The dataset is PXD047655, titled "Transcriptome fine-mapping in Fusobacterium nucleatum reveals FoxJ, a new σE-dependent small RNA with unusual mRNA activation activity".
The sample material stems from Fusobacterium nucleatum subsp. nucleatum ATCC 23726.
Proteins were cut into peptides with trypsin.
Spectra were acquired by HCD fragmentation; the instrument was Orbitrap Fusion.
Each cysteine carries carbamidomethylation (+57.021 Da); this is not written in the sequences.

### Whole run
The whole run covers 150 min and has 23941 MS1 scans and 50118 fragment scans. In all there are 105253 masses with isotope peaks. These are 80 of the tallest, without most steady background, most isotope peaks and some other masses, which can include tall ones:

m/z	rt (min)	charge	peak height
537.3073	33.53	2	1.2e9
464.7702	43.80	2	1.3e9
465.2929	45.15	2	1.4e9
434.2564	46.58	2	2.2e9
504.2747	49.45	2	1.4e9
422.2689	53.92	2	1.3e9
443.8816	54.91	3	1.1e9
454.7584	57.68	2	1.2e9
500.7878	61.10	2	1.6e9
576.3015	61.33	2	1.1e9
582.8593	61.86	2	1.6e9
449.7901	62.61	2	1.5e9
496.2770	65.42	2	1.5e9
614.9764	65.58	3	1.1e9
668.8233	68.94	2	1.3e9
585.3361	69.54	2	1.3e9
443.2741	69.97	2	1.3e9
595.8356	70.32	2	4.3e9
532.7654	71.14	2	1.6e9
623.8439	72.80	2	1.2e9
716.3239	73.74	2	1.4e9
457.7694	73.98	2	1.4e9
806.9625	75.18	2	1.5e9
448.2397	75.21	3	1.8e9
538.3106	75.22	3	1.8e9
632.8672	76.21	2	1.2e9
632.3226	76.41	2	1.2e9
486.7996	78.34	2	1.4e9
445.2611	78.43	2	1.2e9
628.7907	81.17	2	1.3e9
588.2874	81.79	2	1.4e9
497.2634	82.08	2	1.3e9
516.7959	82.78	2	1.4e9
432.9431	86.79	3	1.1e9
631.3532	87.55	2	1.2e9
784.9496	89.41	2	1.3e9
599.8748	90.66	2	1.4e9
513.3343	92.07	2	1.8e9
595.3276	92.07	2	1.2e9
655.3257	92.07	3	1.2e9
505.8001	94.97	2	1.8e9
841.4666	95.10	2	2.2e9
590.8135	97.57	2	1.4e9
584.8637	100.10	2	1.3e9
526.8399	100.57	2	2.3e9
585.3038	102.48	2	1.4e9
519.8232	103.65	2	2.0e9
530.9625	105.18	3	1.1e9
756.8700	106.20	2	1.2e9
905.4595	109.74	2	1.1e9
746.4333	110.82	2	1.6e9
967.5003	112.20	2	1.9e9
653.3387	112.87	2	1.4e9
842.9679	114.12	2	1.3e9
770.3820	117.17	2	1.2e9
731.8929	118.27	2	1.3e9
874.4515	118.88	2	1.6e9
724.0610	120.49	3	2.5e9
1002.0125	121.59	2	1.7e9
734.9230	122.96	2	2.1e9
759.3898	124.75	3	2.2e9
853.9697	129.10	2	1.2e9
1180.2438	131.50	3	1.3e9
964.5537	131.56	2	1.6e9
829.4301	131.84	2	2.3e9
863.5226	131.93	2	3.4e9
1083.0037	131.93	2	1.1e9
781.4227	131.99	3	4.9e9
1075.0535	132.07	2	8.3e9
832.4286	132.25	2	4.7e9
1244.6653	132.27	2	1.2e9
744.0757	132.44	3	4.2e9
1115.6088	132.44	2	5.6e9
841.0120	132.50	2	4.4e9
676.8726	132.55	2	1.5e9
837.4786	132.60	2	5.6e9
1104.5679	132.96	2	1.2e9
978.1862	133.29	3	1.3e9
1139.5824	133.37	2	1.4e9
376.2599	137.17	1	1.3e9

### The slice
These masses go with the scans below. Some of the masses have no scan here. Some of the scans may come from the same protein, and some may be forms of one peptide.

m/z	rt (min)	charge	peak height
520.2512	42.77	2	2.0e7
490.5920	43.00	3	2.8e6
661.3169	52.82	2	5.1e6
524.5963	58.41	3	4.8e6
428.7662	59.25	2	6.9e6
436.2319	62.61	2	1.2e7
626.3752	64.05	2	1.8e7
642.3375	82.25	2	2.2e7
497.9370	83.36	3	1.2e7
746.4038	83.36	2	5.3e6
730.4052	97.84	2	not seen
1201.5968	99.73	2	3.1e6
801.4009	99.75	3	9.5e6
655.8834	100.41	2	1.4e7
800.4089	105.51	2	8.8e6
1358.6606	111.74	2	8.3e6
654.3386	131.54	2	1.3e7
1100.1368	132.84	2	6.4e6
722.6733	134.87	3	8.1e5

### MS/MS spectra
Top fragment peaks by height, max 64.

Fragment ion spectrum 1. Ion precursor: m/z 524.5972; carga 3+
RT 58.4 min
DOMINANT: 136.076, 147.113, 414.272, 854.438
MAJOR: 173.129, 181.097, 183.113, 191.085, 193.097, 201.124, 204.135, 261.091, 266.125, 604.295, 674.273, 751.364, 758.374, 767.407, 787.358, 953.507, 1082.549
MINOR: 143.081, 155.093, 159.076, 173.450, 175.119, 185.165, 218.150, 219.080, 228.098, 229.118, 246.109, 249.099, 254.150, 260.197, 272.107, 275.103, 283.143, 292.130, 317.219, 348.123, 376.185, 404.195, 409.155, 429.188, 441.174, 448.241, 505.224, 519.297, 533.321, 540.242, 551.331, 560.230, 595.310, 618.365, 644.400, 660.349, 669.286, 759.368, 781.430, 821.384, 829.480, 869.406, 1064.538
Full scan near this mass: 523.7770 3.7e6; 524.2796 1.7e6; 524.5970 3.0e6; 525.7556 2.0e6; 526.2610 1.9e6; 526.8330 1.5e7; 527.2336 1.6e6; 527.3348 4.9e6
Candidates:
1) ISASMEVSSEHPLGK (confidence 0.99)
Protein: Copper-exporting ATPase (HMPREF0397_0396, D5RB11)
Matched peaks:
y(1) +K	147.113
y(2) +G	204.135
y(3) +L	317.219
y(4) +P	414.272
y(5) +H	551.331
y(7) +SE	767.407
y(8) +S	854.438
y(9) +V	953.507
y(10) +E	1082.549
b(2) +IS	201.124
y(10)-H2O	1064.538
b(2)-H2O	183.113
b(3)-H2O	254.150
a(2)	173.129
internal SAS-H2O	228.098
internal SAS	246.109
internal SME	348.123
internal SSEH	441.174
Probable second peptide in the scan: HQYMNILK/2 at m/z 523.78, with y(2) 260.197, b(2) 266.125, b(3) 429.188, b(4) 560.230, y(5) 618.365, b(5) 674.273, y(6) 781.430, b(6) 787.358

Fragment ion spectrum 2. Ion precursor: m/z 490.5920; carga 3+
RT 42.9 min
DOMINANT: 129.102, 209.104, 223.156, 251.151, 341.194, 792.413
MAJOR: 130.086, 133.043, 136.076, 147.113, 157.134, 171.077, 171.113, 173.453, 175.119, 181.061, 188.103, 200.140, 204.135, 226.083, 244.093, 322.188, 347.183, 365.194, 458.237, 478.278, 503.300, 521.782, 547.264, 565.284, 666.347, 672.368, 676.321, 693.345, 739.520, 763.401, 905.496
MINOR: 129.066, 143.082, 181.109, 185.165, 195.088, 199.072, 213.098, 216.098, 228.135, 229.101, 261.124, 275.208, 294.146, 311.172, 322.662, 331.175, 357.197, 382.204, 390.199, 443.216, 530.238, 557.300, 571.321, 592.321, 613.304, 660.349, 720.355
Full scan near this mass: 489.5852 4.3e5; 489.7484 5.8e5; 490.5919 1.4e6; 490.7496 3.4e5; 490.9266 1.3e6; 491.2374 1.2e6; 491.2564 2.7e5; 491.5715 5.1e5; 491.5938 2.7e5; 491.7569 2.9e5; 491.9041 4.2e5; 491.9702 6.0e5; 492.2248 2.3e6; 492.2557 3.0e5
Candidates:
1) ENIAHIVQSHHGK (confidence 0.99)
Protein: HD domain-containing protein (HMPREF0397_1140, D5RD55)
Matched peaks:
y(1) +K	147.113
y(2) +G	204.135
y(3) +H	341.194
y(6) +QSH	693.345
y(7) +V	792.413
y(9)++ +HI	521.782
y(10)++ +A	557.300
b(2) +EN	244.093
y(1)-H2O	129.102
y(1)-NH3	130.086
y(6)-NH3	676.321
b(2)-H2O	226.083
b(5)-H2O	547.264
b(6)-H2O	660.349
a(2)	216.098
internal IAH	322.188
Probable second peptide in the scan: HINLNCGCPMKK/3 at m/z 491.24, with b(2) 251.151, y(2) 275.208, b(3) 365.194, b(4) 478.278, y(4) 503.300, b(5) 592.321, y(6) 720.355

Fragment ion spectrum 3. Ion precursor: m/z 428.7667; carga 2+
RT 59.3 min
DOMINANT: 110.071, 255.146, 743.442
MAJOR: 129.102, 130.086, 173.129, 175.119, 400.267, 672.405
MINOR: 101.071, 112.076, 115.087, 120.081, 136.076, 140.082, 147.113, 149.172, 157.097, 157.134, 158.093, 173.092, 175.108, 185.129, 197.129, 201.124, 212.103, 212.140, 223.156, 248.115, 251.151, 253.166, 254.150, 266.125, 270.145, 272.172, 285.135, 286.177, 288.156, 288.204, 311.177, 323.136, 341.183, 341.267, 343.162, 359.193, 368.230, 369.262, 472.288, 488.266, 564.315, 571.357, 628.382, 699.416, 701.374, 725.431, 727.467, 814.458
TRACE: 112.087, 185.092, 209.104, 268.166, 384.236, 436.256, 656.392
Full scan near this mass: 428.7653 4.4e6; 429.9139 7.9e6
Candidates:
1) LAVGIDIR (confidence 0.40)
2) none of these (confidence 0.60)
Protein: Nucleotide-binding protein FN1089 (FN1089, Q8REL1), if the peptide is right
Matched peaks:
y(1) +R	175.119
y(2) +I	288.204
y(6)	672.405
y(7) +A	743.442
b(2) +LA	185.129
y(1)-NH3	158.093
y(7)-H2O	725.431
a(2)	157.134
imm. R-NH3	112.087

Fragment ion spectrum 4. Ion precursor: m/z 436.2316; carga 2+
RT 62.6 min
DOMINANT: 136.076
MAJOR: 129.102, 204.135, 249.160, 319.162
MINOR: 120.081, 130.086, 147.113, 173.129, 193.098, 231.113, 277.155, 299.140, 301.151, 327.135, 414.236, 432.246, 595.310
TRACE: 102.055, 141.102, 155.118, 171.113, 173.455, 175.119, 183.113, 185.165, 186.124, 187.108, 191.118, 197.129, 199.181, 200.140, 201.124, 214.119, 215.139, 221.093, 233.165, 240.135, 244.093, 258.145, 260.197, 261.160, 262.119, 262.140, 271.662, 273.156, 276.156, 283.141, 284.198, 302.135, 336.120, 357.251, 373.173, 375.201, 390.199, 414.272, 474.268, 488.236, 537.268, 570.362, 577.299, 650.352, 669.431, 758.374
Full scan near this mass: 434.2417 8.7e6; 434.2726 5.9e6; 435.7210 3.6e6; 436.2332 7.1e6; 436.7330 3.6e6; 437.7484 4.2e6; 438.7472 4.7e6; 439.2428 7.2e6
Candidates:
1) IYDFSVK (confidence 0.80)
2) none of these (confidence 0.20)
Protein: Glutathione peroxidase (EII28_08460, A0A3P1VNV7), if the peptide is right
Matched peaks:
y(1) +K	147.113
y(5)	595.310
y(6) +Y	758.374
b(2) +IY	277.155
y(1)-H2O	129.102
y(1)-NH3	130.086
y(5)-H2O	577.299
a(2)	249.160
imm. F	120.081
imm. Y	136.076

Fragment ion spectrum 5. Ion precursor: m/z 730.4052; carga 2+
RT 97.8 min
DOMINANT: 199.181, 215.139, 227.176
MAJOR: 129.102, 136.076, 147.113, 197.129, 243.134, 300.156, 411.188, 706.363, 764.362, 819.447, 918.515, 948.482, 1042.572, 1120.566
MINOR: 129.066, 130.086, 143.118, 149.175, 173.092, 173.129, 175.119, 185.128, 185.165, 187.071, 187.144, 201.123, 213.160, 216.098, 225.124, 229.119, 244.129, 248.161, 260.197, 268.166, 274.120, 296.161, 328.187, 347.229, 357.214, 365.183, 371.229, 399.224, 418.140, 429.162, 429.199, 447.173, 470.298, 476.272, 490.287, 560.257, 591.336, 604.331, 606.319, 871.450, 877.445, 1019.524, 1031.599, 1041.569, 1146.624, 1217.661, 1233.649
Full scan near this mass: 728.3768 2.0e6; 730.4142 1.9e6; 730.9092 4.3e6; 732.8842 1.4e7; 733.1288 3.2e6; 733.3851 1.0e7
Candidates:
1) EIADLVIDTTEIK (confidence 0.90)
Protein: Nucleotide-binding protein FN1089 (FN1089, Q8REL1)
Matched peaks:
y(1) +K	147.113
y(2) +I	260.197
y(4) +TE	490.287
y(5) +T	591.336
y(6) +D	706.363
y(7) +I	819.447
y(8) +V	918.515
y(9) +L	1031.599
y(10) +D	1146.624
y(11) +A	1217.661
b(2) +EI	243.134
b(4) +AD	429.199
y(1)-H2O	129.102
y(1)-NH3	130.086
y(3)-H2O	371.229
b(2)-H2O	225.124
b(3)-H2O	296.161
b(4)-H2O	411.188
a(2)	215.139
internal IAD	300.156
internal DLV	328.187
internal ADLV	399.224
internal DTTE	447.173

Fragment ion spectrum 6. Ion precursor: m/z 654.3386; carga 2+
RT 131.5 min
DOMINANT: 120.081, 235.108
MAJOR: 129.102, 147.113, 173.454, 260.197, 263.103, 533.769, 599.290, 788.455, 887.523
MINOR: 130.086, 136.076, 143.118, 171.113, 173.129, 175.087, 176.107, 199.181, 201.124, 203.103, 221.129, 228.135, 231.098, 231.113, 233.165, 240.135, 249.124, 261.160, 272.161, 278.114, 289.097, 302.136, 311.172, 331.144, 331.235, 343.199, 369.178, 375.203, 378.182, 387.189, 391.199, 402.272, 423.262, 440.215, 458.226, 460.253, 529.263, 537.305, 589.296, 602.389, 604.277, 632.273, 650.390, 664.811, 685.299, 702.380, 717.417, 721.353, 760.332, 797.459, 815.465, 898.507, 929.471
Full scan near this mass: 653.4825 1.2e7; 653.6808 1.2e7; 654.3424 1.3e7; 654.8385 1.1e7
Candidates:
1) DFFTFINYIK (confidence 0.99)
Protein: Nucleotide-binding protein FN1089 (FN1089, Q8REL1)
Matched peaks:
y(1) +K	147.113
y(2) +I	260.197
y(3) +Y	423.262
y(4) +N	537.305
y(5) +I	650.390
y(6) +F	797.459
y(7) +T	898.507
b(2) +DF	263.103
y(1)-H2O	129.102
y(1)-NH3	130.086
a(2)	235.108
internal FIN	375.203
internal INY	391.199
imm. F	120.081
imm. Y	136.076
Probable second peptide in the scan: TEACGIAGLSIVADSLAAIK/3 at m/z 654.02, with b(2) 231.098, b(3) 302.136, y(3) 331.235, y(4) 402.272, y(6) 602.389, b(6) 632.273, y(7) 717.417, b(8) 760.332, y(8) 788.455, y(9) 887.523

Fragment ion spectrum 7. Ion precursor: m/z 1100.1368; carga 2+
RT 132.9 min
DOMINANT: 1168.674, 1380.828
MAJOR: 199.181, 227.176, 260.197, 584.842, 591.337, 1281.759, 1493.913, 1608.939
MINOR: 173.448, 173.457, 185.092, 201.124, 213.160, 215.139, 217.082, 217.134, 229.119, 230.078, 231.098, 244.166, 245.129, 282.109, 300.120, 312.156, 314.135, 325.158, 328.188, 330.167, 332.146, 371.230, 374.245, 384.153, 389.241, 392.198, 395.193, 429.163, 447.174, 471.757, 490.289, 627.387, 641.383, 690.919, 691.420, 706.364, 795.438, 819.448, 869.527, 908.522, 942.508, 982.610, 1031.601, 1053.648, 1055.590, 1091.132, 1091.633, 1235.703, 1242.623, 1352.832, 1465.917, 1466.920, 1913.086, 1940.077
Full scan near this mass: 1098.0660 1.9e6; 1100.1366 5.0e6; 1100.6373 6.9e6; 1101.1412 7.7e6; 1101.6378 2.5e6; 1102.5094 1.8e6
Compared with scan 5, this peptide measures about 739.46 Da heavier. The peaks in common include that scan's y(2), y(4), y(5), y(6), y(7) and y(9). Shifted by that mass: scan 5's b(2) to 982.610 (b(8) here), b(4) to 1168.674 (b(10) here).
Candidates:
1) ILFPIREIADLVIDTTEIK (confidence 0.99)
Protein: Nucleotide-binding protein FN1089 (FN1089, Q8REL1)
Matched peaks:
y(2) +IK	260.197
y(3) +E	389.241
y(4) +T	490.289
y(5) +T	591.337
y(6) +D	706.364
y(7) +I	819.448
y(9) +LV	1031.601
b(2) +IL	227.176
b(3) +F	374.245
b(7)	869.527
b(8) +I	982.610
b(9) +A	1053.648
b(10) +D	1168.674
b(10)++	584.842
b(11) +L	1281.759
b(11)++	641.383
b(12) +V	1380.828
b(12)++	690.919
b(13) +I	1493.913
b(14) +D	1608.939
b(17) +TTE	1940.077
y(3)-H2O	371.230
a(2)	199.181
a(12)	1352.832
a(13)	1465.917
prec-H2O++	1091.132
prec-NH3++	1091.633
internal DL-CO	201.124
internal LV	213.160
internal DT	217.082
internal FP-CO	217.134
internal DL	229.119
internal TE	231.098
internal FP	245.129
internal IDT-H2O	312.156
internal TTE-H2O	314.135
internal DLV	328.188
internal IDT	330.167
internal TTE	332.146
internal DTTE	447.174
b(12)++ iso1	691.420
a(13) iso1	1466.920

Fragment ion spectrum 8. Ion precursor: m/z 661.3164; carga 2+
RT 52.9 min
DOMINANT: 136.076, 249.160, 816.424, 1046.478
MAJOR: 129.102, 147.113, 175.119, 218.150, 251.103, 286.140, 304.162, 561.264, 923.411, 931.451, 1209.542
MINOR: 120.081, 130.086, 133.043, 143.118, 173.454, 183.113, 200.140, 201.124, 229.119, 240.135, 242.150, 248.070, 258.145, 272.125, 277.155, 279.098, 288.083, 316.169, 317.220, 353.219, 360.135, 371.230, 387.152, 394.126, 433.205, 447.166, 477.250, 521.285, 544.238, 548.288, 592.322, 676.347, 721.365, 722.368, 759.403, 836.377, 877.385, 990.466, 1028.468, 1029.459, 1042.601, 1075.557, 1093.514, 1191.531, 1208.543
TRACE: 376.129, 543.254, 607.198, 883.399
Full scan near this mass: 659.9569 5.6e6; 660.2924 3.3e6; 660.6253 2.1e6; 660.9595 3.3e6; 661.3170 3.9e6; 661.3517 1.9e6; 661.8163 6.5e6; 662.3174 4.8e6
Candidates:
1) IDGISCQACVAK (confidence 0.99)
Protein: Copper-exporting ATPase (HMPREF0397_0396, D5RB11)
Matched peaks:
y(1) +K	147.113
y(2) +A	218.150
y(3) +V	317.220
y(4) +C	477.250
y(5) +A	548.288
y(6) +Q	676.347
y(7) +C	836.377
y(8) +S	923.411
y(10) +GI	1093.514
y(11) +D	1208.543
b(2) +ID	229.119
b(3) +G	286.140
y(1)-H2O	129.102
y(1)-NH3	130.086
y(2)-H2O	200.140
a(2)	201.124
a(3)	258.145
internal CQA	360.135
internal SCQ	376.129
internal SCQA	447.166
imm. C(cam)	133.043

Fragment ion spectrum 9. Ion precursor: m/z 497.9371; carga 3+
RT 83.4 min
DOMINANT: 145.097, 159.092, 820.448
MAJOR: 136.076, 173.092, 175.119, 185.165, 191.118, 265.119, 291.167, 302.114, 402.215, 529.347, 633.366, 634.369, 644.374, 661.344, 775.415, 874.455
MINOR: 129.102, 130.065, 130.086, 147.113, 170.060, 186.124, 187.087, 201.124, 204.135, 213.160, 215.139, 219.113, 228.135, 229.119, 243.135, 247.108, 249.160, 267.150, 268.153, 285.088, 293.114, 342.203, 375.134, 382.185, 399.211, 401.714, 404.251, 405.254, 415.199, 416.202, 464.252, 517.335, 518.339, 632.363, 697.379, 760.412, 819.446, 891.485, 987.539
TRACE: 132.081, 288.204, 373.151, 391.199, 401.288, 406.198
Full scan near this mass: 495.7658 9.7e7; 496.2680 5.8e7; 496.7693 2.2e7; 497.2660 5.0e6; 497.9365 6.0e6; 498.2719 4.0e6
Candidates:
1) VLEYINVYVSHR (confidence 0.99)
Protein: Nucleotide-binding protein FN1089 (FN1089, Q8REL1)
Matched peaks:
y(1) +R	175.119
y(3) +SH	399.211
y(5) +YV	661.344
y(6) +V	760.412
y(7) +N	874.455
y(8) +I	987.539
b(2) +VL	213.160
b(3) +E	342.203
y(3)-NH3	382.185
a(2)	185.165
internal YIN	391.199
internal LEY	406.198
imm. Y	136.076

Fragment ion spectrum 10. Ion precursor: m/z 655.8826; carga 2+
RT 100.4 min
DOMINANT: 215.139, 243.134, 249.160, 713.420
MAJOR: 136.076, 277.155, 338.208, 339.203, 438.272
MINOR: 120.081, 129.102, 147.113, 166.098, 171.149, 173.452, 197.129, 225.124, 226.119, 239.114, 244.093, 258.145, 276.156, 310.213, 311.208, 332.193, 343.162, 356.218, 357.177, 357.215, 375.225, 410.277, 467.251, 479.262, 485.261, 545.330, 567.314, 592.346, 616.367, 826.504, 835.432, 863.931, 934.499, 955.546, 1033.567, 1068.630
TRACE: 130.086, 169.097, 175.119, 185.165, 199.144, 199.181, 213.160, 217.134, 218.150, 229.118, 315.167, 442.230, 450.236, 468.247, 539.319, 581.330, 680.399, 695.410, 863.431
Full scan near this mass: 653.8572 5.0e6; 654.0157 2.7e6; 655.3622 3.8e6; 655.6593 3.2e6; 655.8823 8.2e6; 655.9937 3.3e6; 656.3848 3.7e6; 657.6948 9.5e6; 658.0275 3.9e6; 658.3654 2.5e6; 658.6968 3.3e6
Candidates:
1) ELLEIPAGLVEK (confidence 0.99)
Protein: Hydrolase, NUDIX family (nudF, D5REB5)
Matched peaks:
y(1) +K	147.113
y(2) +E	276.156
y(3) +V	375.225
y(5) +GL	545.330
y(6) +A	616.367
y(7) +P	713.420
y(7)++	357.215
y(8) +I	826.504
y(9) +E	955.546
y(10) +L	1068.630
b(2) +EL	243.134
b(3) +L	356.218
b(4) +E	485.261
y(1)-H2O	129.102
y(1)-NH3	130.086
y(2)-H2O	258.145
b(2)-H2O	225.124
b(3)-H2O	338.208
b(4)-H2O	467.251
a(2)	215.139
internal PA	169.097
internal LV-CO	185.165
internal LV	213.160
internal PAG	226.119
internal VE	229.118
internal IPAG	339.203
internal PAGLV	438.272
internal PAGLVE	567.314
Probable second peptide in the scan: YLVVNEIFNAK/2 at m/z 655.36, with y(2) 218.150, b(2) 277.155, y(3) 332.193, y(4) 479.262, y(5) 592.346, y(7) 835.432, y(8) 934.499, y(9) 1033.567

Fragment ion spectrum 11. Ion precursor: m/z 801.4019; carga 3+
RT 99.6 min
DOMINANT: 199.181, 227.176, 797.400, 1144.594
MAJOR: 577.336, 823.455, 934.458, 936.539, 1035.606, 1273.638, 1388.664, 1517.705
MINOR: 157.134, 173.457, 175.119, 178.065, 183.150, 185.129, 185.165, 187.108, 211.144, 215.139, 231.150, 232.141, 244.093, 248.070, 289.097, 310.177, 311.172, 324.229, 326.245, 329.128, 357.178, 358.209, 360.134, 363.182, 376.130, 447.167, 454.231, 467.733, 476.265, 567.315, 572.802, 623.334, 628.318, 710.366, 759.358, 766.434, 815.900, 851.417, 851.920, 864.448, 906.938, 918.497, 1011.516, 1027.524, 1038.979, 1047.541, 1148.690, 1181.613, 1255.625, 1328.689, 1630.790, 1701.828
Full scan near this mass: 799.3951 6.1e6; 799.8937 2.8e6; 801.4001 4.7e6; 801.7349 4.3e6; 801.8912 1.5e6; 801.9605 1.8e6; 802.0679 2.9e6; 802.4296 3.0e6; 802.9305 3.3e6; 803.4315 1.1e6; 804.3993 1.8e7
Candidates:
1) LIVSCQALEDEPLHSSFIMGR (confidence 0.99)
Protein: Putative N-acetylmannosamine-6-phosphate 2-epimerase (nanE, Q8RDN5)
Matched peaks:
y(1) +R	175.119
y(2) +G	232.141
y(3) +M	363.182
y(4) +I	476.265
y(5) +F	623.334
y(6) +S	710.366
y(7) +S	797.400
y(8) +H	934.458
y(8)++	467.733
y(9) +L	1047.541
y(10) +P	1144.594
y(10)++	572.802
y(11) +E	1273.638
y(12) +D	1388.664
y(13) +E	1517.705
y(13)++	759.358
y(14) +L	1630.790
y(14)++	815.900
y(15) +A	1701.828
y(15)++	851.417
y(18)++ +SCQ	1038.979
b(2) +LI	227.176
b(3) +V	326.245
y(11)-H2O	1255.625
y(11)-H2O++	628.318
y(16)-NH3++	906.938
a(2)	199.181
internal AL-CO	157.134
internal PL-CO	183.150
internal AL	185.129
internal VS	187.108
internal PL	211.144
internal SC	248.070
internal CQ	289.097
internal CQA	360.134
internal SCQ	376.130
internal SCQA	447.167
y(15)++ iso1	851.920
Probable second peptide in the scan: DGAPILVLGGNALVHR/2 at m/z 801.46, with b(3) 244.093, b(5) 454.231, b(6) 567.315, y(7) 766.434, y(8) 823.455, y(9) 936.539, y(10) 1035.606, y(11) 1148.690

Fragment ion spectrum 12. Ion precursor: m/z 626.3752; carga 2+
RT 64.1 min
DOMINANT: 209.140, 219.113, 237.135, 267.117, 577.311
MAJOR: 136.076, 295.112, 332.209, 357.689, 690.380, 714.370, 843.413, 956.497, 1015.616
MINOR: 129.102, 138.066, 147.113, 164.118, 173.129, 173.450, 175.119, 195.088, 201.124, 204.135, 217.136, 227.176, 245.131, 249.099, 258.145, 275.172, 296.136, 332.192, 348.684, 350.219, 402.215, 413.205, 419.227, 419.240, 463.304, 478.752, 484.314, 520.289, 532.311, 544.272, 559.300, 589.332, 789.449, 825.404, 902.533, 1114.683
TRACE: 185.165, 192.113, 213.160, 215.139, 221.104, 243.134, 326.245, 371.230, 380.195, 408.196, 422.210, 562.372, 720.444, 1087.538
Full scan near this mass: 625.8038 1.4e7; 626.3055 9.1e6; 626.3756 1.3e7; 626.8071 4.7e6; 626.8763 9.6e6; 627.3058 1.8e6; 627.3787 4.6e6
Candidates:
1) HVIIVTGLSGAGK (confidence 0.99)
Protein: a variant or close relative of Nucleotide-binding protein FN1089 (FN1089, Q8REL1)
Matched peaks:
y(1) +K	147.113
y(2) +G	204.135
y(3) +A	275.172
y(4) +G	332.192
y(5) +S	419.227
y(6) +L	532.311
y(7) +G	589.332
y(8) +T	690.380
y(9) +V	789.449
y(10) +I	902.533
y(11) +I	1015.616
y(12) +V	1114.683
b(2) +HV	237.135
b(3) +I	350.219
b(4) +I	463.304
b(5) +V	562.372
b(7) +TG	720.444
y(1)-H2O	129.102
y(3)-NH3	258.145
a(2)	209.140
internal VII	326.245
internal IVTG	371.230
Probable second peptide in the scan: YMLEHGTPFR/2 at m/z 625.80, with y(1) 175.119, b(2) 295.112, b(3) 408.196, y(3) 419.240, y(4) 520.289, y(5) 577.311, y(6) 714.370, y(7) 843.413, y(8) 956.497, y(9) 1087.538

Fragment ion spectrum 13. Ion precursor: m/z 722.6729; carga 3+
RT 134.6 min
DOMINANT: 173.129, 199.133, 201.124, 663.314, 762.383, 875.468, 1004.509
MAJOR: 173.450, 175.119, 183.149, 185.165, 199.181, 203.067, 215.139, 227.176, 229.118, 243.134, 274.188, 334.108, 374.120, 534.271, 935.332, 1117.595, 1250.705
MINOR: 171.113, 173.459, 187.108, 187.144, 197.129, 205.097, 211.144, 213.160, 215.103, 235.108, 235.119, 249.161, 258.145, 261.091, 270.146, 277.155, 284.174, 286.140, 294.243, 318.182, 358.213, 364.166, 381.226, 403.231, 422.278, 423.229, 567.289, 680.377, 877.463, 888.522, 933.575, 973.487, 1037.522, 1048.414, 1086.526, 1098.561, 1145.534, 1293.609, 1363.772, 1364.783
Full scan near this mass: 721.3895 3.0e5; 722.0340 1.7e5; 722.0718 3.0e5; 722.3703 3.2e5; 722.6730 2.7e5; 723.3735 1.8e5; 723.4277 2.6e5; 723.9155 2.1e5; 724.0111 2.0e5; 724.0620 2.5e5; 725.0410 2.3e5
Candidates: unknown
Several fragments fit a peptide of similar m/z: SDMVEDEELLELVEMEVR/3 at m/z 722.34, with y(1) 175.119, b(2) 203.067, y(2) 274.188, b(3) 334.108, y(3) 403.231, y(4) 534.271, y(5) 663.314, y(6) 762.383, y(7) 875.468, b(8) 935.332, y(8) 1004.509, b(9) 1048.414, y(9) 1117.595

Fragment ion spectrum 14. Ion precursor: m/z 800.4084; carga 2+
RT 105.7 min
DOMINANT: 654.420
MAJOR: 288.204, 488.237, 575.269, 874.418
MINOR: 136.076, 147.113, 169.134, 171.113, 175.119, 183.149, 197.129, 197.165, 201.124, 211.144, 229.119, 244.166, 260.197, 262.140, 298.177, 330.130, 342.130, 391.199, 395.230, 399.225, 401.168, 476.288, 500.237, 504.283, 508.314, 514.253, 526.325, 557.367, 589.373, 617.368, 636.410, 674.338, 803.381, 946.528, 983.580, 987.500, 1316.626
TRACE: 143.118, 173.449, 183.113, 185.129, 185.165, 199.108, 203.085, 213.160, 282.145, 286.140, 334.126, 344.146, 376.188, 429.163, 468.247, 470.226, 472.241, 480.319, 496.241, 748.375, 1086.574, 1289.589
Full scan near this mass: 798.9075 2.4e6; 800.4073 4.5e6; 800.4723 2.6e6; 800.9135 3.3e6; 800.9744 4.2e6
Candidates:
1) LGIDDVIAEVSPEDK (confidence 0.99)
Protein: Copper-exporting ATPase (HMPREF0397_0396, D5RB11)
Matched peaks:
y(1) +K	147.113
y(2) +D	262.140
y(4) +PE	488.237
y(5) +S	575.269
y(6) +V	674.338
y(7) +E	803.381
y(8) +A	874.418
y(9) +I	987.500
y(10) +V	1086.574
y(12) +DD	1316.626
b(2) +LG	171.113
b(4) +ID	399.225
b(5) +D	514.253
y(4)-H2O	470.226
b(5)-H2O	496.241
a(2)	143.118
internal GID	286.140
internal DDV	330.130
internal PED	342.130
internal IDD	344.146
internal GIDD	401.168
internal SPED	429.163
Probable second peptide in the scan: KFDIITLDPPSLIK/2 at m/z 800.47, with y(2) 260.197, b(3) 391.199, b(4) 504.283, y(5) 557.367, b(5) 617.368, y(6) 654.420, b(8) 946.528, y(9) 983.580

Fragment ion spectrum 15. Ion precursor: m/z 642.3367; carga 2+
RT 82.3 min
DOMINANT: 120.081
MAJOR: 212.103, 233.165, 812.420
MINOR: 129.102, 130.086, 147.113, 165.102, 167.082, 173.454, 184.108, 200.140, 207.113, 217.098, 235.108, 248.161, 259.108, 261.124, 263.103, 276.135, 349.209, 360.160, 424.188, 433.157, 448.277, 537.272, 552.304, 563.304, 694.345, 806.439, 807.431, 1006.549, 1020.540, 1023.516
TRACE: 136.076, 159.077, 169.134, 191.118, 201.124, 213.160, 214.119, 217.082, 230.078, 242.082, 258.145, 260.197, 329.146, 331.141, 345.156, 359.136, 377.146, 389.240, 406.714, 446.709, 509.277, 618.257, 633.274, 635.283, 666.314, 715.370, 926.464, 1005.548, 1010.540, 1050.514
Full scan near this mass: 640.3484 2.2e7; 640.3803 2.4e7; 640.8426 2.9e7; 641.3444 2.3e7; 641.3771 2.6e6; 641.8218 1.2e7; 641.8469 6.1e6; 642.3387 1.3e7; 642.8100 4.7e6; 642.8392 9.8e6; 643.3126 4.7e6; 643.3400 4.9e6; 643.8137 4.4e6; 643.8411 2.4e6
Candidates:
1) FIPNPYYIEK (confidence 0.99)
Protein: Nucleotide-binding protein FN1089 (FN1089, Q8REL1)
Matched peaks:
y(1) +K	147.113
y(3) +IE	389.240
y(4) +Y	552.304
y(5) +Y	715.370
y(6) +P	812.420
y(6)++	406.714
y(7) +N	926.464
y(8) +P	1023.516
y(1)-H2O	129.102
y(1)-NH3	130.086
y(2)-H2O	258.145
a(2)	233.165
internal PYY	424.188
internal PYYI	537.272
internal PNPYY	635.283
internal PYYIE	666.314
imm. F	120.081
imm. Y	136.076

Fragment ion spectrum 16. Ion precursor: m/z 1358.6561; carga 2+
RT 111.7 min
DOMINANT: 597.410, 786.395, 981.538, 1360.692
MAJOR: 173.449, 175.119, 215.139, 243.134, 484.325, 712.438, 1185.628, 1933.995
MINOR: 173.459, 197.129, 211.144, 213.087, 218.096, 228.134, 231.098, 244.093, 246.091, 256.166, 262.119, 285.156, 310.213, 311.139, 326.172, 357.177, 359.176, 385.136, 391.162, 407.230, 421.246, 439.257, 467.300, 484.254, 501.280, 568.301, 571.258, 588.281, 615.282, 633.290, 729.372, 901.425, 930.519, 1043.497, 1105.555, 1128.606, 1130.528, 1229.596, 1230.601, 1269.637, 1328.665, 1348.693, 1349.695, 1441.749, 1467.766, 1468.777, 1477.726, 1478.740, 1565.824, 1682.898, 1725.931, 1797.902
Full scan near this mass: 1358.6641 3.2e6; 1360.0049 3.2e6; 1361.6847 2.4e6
Candidates: not identified

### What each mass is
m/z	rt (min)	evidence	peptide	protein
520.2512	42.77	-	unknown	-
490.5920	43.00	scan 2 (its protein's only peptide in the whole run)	ENIAHIVQSHHGK	HD domain-containing protein (D5RD55) (rests on one peptide)
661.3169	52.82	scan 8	IDGISCQACVAK	Copper-exporting ATPase (D5RB11)
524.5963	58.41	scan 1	ISASMEVSSEHPLGK	Copper-exporting ATPase (D5RB11)
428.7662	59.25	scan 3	LAVGIDIR (only a guess)	FN1089, if the peptide is right
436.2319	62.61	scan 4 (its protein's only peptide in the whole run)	IYDFSVK (uncertain)	Glutathione peroxidase (A0A3P1VNV7), if the peptide is right (rests on one peptide)
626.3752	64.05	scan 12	HVIIVTGLSGAGK	a variant or close relative of FN1089
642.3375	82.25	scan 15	FIPNPYYIEK	FN1089
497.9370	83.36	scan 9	VLEYINVYVSHR	FN1089
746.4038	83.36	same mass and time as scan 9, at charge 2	VLEYINVYVSHR	FN1089
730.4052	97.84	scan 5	EIADLVIDTTEIK	FN1089
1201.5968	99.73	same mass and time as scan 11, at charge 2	LIVSCQALEDEPLHSSFIMGR	nanE
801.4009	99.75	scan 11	LIVSCQALEDEPLHSSFIMGR	nanE
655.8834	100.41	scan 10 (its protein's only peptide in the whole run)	ELLEIPAGLVEK	nudF (rests on one peptide)
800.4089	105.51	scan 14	LGIDDVIAEVSPEDK	Copper-exporting ATPase (D5RB11)
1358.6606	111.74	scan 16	unknown	-
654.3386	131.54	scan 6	DFFTFINYIK	FN1089
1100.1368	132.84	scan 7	ILFPIREIADLVIDTTEIK	FN1089
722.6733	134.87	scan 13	unknown	-

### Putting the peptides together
- Scans 1, 8 and 14: 3 peptides of Copper-exporting ATPase (HMPREF0397_0396, D5RB11). These scans cover residues 26-37, 489-503 and 625-639 of its 769 residues.
- Scans 5, 6, 7, 9, 12 and 15: 6 peptides of Nucleotide-binding protein FN1089 (FN1089, Q8REL1) or of its close relatives. Scan 3 may belong here too.